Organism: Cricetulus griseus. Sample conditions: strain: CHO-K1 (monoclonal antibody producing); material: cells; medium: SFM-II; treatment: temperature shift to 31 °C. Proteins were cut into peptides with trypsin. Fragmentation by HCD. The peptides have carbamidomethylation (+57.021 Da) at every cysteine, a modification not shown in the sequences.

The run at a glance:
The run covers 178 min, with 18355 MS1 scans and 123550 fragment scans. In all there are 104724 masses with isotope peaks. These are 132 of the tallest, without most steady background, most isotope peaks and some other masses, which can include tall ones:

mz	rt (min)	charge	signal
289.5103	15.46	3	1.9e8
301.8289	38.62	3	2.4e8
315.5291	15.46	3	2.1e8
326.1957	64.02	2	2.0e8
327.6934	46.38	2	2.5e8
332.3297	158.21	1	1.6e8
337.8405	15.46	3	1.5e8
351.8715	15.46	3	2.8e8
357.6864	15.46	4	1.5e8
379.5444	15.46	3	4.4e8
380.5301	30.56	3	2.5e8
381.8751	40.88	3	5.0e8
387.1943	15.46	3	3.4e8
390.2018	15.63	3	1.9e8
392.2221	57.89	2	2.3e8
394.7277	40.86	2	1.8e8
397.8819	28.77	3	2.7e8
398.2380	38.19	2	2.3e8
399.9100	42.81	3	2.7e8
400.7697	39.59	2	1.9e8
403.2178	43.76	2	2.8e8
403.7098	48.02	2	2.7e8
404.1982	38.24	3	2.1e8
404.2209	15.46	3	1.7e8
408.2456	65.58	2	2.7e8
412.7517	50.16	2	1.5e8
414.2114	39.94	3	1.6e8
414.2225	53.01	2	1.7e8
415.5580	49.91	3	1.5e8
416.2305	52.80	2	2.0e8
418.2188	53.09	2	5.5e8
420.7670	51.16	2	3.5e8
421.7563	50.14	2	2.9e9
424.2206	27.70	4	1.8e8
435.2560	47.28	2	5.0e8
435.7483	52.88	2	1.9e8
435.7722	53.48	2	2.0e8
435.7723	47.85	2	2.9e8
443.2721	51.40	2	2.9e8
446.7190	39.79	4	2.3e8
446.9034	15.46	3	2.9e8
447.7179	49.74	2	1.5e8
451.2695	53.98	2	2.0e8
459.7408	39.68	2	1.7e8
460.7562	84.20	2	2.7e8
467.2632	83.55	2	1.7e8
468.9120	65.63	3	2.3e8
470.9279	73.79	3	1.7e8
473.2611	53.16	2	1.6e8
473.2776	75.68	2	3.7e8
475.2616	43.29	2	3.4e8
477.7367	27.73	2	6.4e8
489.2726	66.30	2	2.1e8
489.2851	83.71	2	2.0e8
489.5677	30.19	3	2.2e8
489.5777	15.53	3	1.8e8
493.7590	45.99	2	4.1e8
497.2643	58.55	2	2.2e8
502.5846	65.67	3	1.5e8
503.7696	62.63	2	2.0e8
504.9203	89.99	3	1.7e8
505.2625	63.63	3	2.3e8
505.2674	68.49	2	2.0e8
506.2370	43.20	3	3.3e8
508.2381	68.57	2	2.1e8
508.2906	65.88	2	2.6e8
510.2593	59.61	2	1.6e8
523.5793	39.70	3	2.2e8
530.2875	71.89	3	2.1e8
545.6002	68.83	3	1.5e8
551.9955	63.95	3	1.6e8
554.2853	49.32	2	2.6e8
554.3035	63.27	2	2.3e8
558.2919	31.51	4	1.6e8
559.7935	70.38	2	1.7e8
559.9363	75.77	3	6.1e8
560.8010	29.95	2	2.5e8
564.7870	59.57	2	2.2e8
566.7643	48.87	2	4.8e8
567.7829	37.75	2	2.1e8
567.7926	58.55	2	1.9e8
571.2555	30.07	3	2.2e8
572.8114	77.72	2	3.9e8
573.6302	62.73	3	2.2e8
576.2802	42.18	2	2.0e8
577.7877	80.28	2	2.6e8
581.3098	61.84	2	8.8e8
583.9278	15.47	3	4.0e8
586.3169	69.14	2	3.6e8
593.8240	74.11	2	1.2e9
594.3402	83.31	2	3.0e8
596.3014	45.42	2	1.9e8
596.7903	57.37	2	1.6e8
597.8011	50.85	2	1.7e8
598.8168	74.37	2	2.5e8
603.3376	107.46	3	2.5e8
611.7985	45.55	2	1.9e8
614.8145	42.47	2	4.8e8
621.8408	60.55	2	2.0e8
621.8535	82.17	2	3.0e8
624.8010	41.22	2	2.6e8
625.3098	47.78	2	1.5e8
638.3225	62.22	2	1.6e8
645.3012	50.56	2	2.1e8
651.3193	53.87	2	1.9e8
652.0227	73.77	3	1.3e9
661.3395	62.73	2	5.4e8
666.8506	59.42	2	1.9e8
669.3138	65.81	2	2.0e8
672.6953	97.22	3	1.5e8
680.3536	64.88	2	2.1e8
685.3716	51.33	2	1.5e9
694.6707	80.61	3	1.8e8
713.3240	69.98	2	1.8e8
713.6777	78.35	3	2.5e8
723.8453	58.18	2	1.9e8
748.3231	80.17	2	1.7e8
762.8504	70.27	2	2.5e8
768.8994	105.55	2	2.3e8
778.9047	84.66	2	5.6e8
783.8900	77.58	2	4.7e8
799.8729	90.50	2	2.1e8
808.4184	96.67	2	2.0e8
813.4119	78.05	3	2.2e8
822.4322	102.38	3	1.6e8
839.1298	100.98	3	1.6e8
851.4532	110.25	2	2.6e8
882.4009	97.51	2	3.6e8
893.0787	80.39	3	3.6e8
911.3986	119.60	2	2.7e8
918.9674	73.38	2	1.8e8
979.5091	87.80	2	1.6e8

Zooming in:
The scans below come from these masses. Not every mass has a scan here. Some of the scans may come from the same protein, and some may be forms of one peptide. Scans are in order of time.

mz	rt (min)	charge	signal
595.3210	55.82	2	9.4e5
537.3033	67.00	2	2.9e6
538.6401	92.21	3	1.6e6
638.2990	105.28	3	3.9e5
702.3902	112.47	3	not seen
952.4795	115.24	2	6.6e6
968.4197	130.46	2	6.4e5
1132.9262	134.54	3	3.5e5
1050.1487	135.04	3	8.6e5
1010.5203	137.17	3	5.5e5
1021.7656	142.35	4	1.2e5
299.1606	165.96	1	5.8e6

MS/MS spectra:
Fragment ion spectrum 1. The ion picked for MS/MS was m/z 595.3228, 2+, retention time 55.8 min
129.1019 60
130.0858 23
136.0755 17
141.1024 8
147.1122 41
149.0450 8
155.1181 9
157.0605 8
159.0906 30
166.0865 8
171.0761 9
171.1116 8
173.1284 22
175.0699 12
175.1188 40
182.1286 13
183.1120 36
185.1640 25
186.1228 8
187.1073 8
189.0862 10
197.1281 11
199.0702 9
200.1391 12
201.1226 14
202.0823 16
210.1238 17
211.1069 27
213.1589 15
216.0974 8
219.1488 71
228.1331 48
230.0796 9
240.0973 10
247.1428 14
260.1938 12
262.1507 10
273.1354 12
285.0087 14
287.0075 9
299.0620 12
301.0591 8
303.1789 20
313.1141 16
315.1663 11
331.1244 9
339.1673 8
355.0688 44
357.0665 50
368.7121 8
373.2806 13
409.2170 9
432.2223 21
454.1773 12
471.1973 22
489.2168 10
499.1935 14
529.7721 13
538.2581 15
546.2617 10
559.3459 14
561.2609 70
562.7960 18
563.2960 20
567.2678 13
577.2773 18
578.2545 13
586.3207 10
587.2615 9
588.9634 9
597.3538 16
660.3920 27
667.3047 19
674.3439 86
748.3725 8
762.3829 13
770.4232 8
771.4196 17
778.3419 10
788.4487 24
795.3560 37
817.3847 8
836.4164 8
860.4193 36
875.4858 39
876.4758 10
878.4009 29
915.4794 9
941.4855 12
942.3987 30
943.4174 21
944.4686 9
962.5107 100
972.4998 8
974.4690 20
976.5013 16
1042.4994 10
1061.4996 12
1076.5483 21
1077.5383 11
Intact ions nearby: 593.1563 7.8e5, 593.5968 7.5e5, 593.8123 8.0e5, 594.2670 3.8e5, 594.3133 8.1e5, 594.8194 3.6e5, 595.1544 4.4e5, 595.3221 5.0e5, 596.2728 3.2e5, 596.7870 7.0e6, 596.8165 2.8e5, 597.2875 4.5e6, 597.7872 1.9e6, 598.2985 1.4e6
Likeliest peptide: LNSSQTADLLK
Estimated confidence: secure
From: TATA element modulatory factor (Tmf1, G3GS63)
Assignments: 129.1019 y1-18, 130.0858 y1-17, 147.1122 y1, 200.1391 a2, 210.1238 b2-18, 211.1069 b2-17, 228.1331 b2, 260.1938 y2, 315.1663 b3, 373.2806 y3, 529.7721 y10-18^2+, 559.3459 y5, 586.3207 precursor-18^2+, 660.3920 y6, 771.4196 y7-17, 788.4487 y7, 875.4858 y8, 962.5107 y9, 1076.5483 y10
Probably co-isolated: ESNWLEEQR [z=2] - 175.1188 y1, 303.1789 y2, 331.1244 b3, 432.2223 y3, 561.2609 y4, 674.3439 y5, 860.4193 y6, 974.4690 y7, 1061.4996 y8

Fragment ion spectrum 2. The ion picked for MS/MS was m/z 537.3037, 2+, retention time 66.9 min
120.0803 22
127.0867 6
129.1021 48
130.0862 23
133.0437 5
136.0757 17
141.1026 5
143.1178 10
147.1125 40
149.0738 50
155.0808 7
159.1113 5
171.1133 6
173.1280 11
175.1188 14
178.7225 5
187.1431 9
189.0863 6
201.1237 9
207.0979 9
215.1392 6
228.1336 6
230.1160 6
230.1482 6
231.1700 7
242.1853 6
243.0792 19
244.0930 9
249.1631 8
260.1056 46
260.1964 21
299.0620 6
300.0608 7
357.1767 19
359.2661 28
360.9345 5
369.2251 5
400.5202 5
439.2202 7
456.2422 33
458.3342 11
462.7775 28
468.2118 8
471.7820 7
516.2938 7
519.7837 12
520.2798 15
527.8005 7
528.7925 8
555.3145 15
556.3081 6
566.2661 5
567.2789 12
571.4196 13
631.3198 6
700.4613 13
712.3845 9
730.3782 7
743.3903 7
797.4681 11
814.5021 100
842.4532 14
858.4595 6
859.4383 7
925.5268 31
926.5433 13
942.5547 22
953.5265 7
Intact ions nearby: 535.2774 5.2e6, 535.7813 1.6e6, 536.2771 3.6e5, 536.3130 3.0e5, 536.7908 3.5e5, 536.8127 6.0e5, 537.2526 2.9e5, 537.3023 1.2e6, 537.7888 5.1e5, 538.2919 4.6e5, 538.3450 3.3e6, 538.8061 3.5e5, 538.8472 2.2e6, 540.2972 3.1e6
Likeliest peptide: MQNELVVLK
Estimated confidence: secure
From: IKBKB interacting protein (Ikbip, G3I2N0)
Assignments: 129.1021 y1-18, 130.0862 y1-17, 147.1125 y1, 242.1853 y2-18, 243.0792 b2-17, 244.0930 int(NE), 260.1056 b2, 260.1964 y2, 357.1767 int(NEL), 359.2661 y3, 456.2422 int(NELV), 458.3342 y4, 462.7775 y8-18^2+, 471.7820 y8^2+, 528.7925 precursor-17^2+, 571.4196 y5, 700.4613 y6, 797.4681 y7-17, 814.5021 y7, 925.5268 y8-17, 942.5547 y8

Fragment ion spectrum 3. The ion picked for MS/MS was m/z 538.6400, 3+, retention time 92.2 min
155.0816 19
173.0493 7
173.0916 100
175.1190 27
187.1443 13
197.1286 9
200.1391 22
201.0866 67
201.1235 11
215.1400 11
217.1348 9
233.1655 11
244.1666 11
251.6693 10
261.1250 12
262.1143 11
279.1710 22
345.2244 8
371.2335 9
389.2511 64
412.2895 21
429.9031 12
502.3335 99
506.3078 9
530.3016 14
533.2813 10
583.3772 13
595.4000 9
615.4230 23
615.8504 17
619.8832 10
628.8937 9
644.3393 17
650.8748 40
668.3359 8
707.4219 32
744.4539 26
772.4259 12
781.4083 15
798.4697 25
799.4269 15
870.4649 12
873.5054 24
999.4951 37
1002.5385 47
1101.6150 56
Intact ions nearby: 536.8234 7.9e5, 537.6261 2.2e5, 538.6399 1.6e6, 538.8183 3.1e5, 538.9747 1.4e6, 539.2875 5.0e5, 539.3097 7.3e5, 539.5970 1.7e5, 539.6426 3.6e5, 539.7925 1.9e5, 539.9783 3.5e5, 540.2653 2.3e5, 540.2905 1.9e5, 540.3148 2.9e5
Likeliest peptide: AELAKVEEEIITLR
Estimated confidence: secure
From: Uncharacterized protein C20orf135-like (I79_009897, G3HH02)
Assignments: 173.0916 a2, 175.1190 y1, 187.1443 int(IT-28), 197.1286 int(IT-18), 200.1391 int(AK), 201.0866 b2, 215.1400 int(IT), 251.6693 y4^2+, 371.2335 y3-18, 389.2511 y3, 412.2895 int(LAKV), 502.3335 y4, 615.4230 y5, 650.8748 y11^2+, 707.4219 y12^2+, 744.4539 y6, 870.4649 b8, 873.5054 y7, 999.4951 b9, 1002.5385 y8, 1101.6150 y9

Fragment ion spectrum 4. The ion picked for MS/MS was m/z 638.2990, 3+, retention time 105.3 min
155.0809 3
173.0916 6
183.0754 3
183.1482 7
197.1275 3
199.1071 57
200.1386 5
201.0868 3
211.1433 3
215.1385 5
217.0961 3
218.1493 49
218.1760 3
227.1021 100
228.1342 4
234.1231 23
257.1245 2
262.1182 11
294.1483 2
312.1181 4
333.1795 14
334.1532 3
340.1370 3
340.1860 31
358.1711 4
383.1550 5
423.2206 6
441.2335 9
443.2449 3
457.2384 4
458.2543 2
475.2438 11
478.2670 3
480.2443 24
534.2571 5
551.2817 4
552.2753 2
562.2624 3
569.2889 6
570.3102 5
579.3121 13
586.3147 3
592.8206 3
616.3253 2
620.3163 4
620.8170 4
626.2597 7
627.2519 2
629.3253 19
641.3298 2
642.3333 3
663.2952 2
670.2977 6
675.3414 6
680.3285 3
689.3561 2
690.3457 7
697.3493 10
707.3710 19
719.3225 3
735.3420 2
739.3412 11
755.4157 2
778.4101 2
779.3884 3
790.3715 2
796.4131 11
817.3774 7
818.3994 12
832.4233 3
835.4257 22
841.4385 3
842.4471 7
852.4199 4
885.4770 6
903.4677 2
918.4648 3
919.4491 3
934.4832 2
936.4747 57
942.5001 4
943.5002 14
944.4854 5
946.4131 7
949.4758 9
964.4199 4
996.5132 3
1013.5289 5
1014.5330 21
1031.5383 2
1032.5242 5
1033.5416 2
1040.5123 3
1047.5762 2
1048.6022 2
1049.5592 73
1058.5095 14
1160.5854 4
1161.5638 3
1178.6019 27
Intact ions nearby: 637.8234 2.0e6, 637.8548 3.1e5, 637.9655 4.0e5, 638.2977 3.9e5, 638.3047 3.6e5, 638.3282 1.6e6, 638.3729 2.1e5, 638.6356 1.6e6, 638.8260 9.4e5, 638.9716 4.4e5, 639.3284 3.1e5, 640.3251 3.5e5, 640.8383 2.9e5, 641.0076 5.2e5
Likeliest peptide: no reliable match

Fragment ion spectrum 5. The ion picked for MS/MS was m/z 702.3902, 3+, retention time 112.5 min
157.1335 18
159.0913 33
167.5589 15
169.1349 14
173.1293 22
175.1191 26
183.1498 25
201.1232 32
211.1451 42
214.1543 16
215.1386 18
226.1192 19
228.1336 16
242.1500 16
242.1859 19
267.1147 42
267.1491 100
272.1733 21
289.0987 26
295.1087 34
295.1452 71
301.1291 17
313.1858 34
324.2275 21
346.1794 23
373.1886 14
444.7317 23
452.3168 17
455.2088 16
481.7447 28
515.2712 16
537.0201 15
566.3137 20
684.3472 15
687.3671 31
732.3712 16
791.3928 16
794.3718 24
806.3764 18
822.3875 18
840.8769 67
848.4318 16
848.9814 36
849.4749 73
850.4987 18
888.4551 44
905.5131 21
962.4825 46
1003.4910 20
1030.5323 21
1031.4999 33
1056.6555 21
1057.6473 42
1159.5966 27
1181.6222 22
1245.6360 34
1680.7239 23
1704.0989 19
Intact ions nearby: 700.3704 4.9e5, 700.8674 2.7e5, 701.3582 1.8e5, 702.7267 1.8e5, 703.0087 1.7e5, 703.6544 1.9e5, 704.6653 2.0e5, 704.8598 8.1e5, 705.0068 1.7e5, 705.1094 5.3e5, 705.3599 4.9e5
Likeliest peptide: FFLPLLKPM(+15.99)LPPNTFQGK isolated at M+1
Estimated confidence: favoured
From: 2,4-dienoyl-CoA reductase [(3E)-enoyl-CoA-producing], mitochondrial (Decr1, A0A8C2MHH5), if the peptide is right
Assignments: 267.1491 a2, 295.1452 b2, 324.2275 int(LPL), 373.1886 int(KPM(+15.99)), 444.7317 y8^2+, 687.3671 y12^2+, 791.3928 y7, 848.9814 y15^2+, 888.4551 y8, 905.5131 y16^2+, 1245.6360 y11

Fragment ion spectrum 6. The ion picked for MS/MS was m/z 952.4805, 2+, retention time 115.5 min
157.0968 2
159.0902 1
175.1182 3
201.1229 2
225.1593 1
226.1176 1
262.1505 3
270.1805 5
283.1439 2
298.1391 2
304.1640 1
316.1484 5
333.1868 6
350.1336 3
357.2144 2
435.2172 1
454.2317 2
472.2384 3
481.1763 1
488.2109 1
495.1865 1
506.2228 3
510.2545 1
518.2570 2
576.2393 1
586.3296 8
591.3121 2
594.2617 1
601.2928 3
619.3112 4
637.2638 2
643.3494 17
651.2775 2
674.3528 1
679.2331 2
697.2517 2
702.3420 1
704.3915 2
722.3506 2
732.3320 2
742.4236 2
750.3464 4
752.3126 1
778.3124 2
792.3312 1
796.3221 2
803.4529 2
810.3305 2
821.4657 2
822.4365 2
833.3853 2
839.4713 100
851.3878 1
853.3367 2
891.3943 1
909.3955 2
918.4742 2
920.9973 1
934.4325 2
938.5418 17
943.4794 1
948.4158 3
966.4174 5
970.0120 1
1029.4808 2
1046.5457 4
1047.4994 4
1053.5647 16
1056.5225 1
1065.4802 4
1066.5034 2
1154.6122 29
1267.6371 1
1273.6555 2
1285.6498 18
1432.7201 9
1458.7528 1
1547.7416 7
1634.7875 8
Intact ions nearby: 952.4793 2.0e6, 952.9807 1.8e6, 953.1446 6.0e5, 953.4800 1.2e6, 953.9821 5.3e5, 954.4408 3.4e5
Likeliest peptide: GVLSDFMTDVPVGPGVASR
Estimated confidence: secure
From: Uncharacterized protein C20orf135-like (I79_009897, G3HH02)
Assignments: 157.0968 b2, 175.1182 y1, 201.1229 int(LS), 262.1505 y2, 270.1805 b3, 298.1391 int(LSD-18), 316.1484 int(LSD), 333.1868 y3, 350.1336 int(SDF), 357.2144 b4, 454.2317 b5-18, 472.2384 b5, 481.1763 int(SDFM), 495.1865 int(DFMT), 586.3296 y6, 591.3121 a6, 601.2928 b6-18, 619.3112 b6, 643.3494 y7, 722.3506 a7, 732.3320 b7-18, 742.4236 y8, 750.3464 b7, 821.4657 y9-18, 822.4365 y9-17, 833.3853 b8-18, 839.4713 y9, 851.3878 b8, 938.5418 y10, 943.4794 precursor-18^2+, 948.4158 b9-18, 966.4174 b9, 1053.5647 y11, 1065.4802 b10, 1154.6122 y12, 1267.6371 y13-18, 1285.6498 y13, 1432.7201 y14, 1547.7416 y15, 1634.7875 y16

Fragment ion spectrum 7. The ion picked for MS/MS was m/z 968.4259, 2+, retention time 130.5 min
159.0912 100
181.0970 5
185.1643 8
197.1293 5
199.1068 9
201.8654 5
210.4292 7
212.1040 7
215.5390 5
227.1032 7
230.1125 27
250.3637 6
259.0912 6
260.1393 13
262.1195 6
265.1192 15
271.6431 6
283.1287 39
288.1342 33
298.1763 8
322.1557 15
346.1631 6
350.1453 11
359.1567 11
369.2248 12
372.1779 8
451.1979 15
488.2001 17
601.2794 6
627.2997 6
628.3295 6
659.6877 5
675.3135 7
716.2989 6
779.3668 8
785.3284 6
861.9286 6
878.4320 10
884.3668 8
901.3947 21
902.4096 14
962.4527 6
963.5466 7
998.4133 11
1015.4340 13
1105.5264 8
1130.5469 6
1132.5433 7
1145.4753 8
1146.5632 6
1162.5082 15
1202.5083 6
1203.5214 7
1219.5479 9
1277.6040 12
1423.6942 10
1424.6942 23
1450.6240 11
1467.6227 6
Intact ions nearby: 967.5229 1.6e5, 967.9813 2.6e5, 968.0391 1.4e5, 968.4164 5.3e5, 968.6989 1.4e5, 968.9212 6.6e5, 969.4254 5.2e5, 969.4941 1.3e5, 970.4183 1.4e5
Likeliest peptide: TQEELDNANFGFTWYT
Estimated confidence: probable
From: NADH dehydrogenase [ubiquinone] 1 alpha subcomplex subunit 13 (Ndufa13, A0A9J7JCA1)
Assignments: 159.0912 imm W, 212.1040 b2-18, 230.1125 b2, 259.0912 int(EE), 260.1393 int(TW-28), 262.1195 int(NF), 265.1192 y2-18, 283.1287 y2, 288.1342 int(TW), 359.1567 b3, 372.1779 int(EEL), 451.1979 y3-18, 488.2001 b4, 601.2794 b5, 716.2989 b6, 884.3668 b8-17, 901.3947 b8, 998.4133 b9-17, 1015.4340 b9, 1145.4753 b10-17, 1162.5082 b10, 1202.5083 b11-17, 1203.5214 y10-17, 1450.6240 b13-17, 1467.6227 b13

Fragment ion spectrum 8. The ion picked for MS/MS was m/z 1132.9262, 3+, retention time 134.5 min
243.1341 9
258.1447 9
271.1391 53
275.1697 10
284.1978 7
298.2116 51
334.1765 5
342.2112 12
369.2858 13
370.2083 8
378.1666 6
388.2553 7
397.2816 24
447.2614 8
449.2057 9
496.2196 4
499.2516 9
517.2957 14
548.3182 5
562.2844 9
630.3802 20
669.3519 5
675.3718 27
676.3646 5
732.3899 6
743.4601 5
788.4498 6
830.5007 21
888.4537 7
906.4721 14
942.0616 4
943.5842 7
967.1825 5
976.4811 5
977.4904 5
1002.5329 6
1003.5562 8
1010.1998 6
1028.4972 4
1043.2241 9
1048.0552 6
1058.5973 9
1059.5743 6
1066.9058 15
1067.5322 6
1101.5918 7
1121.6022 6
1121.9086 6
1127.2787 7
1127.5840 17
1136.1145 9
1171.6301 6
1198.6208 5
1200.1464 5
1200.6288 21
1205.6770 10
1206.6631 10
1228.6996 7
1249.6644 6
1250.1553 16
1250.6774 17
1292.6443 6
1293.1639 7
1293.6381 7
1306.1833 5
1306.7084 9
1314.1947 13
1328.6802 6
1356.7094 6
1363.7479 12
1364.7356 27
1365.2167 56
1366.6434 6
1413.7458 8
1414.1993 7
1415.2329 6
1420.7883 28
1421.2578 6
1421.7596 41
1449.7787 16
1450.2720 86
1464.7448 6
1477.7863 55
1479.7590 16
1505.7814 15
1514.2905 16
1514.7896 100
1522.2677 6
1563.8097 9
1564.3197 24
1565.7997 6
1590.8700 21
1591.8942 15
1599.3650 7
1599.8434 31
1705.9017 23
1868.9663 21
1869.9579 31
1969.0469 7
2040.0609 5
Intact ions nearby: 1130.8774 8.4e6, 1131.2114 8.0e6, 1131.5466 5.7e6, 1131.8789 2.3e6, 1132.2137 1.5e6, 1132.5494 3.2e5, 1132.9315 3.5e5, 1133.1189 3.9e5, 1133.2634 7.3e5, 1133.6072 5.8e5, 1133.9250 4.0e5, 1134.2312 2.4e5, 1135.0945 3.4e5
Likeliest peptide: AQAVEGLTEVEEEELRAELAKVEEEIITLR
Estimated confidence: probable
From: Uncharacterized protein C20orf135-like (I79_009897, G3HH02)
Assignments: 271.1391 b3, 342.2112 a4, 370.2083 b4, 499.2516 b5, 669.3519 b7, 942.0616 y16^2+, 1002.5329 y8, 1200.1464 y20^2+, 1249.6644 y21^2+, 1250.1553 y21^2+ isotope, 1314.1947 y22^2+, 1364.7356 y23^2+, 1421.2578 y24^2+, 1449.7787 y25^2+, 1505.7814 y26-17^2+, 1514.2905 y26^2+, 1563.8097 y27^2+, 1564.3197 y27^2+ isotope, 1599.3650 y28^2+
Probably co-isolated: IIAVYDLGGGTFDISILEIQK [z=2] - 275.1697 y2, 298.2116 b3, 388.2553 y3, 397.2816 b4, 517.2957 y4, 630.3802 y5, 675.3718 b6, 788.4498 b7, 830.5007 y7, 943.5842 y8, 1205.6770 y10, 1363.7479 y12, 1477.7863 y14, 1590.8700 y15, 1705.9017 y16, 1868.9663 y17

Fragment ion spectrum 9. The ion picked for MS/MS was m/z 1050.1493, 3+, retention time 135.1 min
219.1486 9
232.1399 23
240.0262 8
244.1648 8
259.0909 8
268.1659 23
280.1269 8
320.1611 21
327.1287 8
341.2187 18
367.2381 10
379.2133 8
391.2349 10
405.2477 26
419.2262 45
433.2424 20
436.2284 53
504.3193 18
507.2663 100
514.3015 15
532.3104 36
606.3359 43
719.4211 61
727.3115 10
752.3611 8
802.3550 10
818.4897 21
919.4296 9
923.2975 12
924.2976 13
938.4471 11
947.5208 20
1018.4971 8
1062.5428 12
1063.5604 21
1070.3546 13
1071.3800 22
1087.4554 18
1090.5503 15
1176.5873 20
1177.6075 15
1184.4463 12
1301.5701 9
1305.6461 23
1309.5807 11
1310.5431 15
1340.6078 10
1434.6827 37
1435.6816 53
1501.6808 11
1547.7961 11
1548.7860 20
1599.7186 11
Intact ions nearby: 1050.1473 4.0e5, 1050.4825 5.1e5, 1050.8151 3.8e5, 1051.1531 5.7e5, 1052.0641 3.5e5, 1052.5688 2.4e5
Likeliest peptide: EPSQPPYSAEHSTTSNETETSGRNKEQR isolated at M+1
Estimated confidence: uncertain
From: Tyrosine-protein phosphatase non-receptor type 13 (Ptpn13, A0A9J7EXY7), if the peptide is right
Assignments: 919.4296 y16^2+, 1087.4554 b20^2+, 1305.6461 y11, 1310.5431 b12, 1434.6827 y12, 1435.6816 y12 isotope

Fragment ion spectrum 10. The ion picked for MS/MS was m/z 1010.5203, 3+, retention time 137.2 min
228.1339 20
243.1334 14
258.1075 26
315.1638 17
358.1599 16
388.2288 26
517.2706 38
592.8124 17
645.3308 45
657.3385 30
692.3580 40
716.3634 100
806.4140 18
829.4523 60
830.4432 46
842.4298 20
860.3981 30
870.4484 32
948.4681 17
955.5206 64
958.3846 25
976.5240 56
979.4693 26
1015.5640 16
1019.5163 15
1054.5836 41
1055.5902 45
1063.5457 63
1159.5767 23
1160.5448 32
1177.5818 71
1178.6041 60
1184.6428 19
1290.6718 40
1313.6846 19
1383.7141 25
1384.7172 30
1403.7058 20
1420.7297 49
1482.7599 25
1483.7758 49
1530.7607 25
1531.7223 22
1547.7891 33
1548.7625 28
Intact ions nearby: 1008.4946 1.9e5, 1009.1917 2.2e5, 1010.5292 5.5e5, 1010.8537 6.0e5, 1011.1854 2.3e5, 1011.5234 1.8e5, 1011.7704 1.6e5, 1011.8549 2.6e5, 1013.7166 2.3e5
Likeliest peptide: KLNSGDNLIVEEAVQELNSFLAQENVR
Estimated confidence: secure
From: E3 ubiquitin protein ligase (Rnf20, G3HJY1)
Assignments: 228.1339 int(LN), 243.1334 int(EL), 258.1075 int(QE), 315.1638 int(LNS), 358.1599 int(VEE), 388.2288 y3, 517.2706 y4, 645.3308 y5, 692.3580 b13^2+, 716.3634 y6, 829.4523 y7, 842.4298 b8, 870.4484 b16^2+, 955.5206 b9, 976.5240 y8, 979.4693 y17-18^2+, 1054.5836 b10, 1055.5902 b10 isotope, 1063.5457 y9, 1159.5767 y10-18, 1177.5818 y10, 1290.6718 y11, 1383.7141 b13, 1384.7172 b13 isotope, 1482.7599 b14, 1530.7607 y13-17, 1547.7891 y13

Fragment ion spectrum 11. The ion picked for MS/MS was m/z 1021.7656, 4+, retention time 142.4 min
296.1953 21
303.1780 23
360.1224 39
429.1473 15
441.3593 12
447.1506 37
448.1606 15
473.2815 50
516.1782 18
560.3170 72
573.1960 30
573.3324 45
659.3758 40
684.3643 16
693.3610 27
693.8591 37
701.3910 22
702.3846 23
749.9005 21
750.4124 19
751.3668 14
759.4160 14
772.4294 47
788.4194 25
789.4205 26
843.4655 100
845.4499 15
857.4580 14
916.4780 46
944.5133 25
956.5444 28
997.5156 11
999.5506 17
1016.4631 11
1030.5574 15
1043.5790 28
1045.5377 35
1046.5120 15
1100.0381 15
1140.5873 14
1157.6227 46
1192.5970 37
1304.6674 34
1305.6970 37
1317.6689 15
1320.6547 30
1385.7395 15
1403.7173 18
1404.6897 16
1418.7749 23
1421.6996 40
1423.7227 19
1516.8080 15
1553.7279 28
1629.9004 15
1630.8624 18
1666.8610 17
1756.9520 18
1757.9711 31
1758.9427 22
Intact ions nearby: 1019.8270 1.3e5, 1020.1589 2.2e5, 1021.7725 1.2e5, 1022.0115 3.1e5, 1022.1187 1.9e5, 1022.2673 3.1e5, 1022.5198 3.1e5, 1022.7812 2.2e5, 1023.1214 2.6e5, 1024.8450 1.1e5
Likeliest peptide: ISLISDKLESTESILQEATASMALMTQFEQEVSGLQR
Estimated confidence: probable
From: IKBKB interacting protein (Ikbip, G3I2N0)
Assignments: 296.1953 b3-18, 303.1780 y2, 473.2815 y4, 560.3170 y5, 659.3758 y6, 693.3610 b13-18^2+, 693.8591 b13-17^2+, 749.9005 b14-18^2+, 788.4194 y7, 789.4205 y7 isotope, 916.4780 y8, 1045.5377 y9, 1192.5970 y10, 1320.6547 y11, 1385.7395 b13-18, 1403.7173 b13, 1404.6897 y12-17, 1421.6996 y12, 1516.8080 b14, 1629.9004 b15, 1757.9711 b16

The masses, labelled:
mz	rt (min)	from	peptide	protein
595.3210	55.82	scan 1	LNSSQTADLLK	Tmf1
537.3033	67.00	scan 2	MQNELVVLK	Ikbip
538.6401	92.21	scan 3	AELAKVEEEIITLR	Uncharacterized protein C20orf135-like (G3HH02)
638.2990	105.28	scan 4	unknown	-
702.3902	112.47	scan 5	FFLPLLKPM(+15.99)LPPNTFQGK isolated at M+1 (uncertain)	Decr1, if the peptide is right
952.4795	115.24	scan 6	GVLSDFMTDVPVGPGVASR	Uncharacterized protein C20orf135-like (G3HH02)
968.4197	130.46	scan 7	TQEELDNANFGFTWYT	Ndufa13
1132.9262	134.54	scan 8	AQAVEGLTEVEEEELRAELAKVEEEIITLR	Uncharacterized protein C20orf135-like (G3HH02)
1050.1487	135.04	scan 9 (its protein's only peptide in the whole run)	EPSQPPYSAEHSTTSNETETSGRNKEQR isolated at M+1 (uncertain)	Ptpn13, if the peptide is right (rests on one peptide)
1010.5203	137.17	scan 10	KLNSGDNLIVEEAVQELNSFLAQENVR	Rnf20
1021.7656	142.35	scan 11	ISLISDKLESTESILQEATASMALMTQFEQEVSGLQR	Ikbip
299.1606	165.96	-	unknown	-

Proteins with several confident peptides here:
- Scans 2 and 11: 2 peptides of IKBKB interacting protein (Ikbip, G3I2N0). These scans cover residues 90-126 and 334-342 of its 373 residues.
- Scans 3, 6 and 8: 3 peptides of Uncharacterized protein C20orf135-like (I79_009897, G3HH02). These scans cover residues 449-497 of its 718 residues.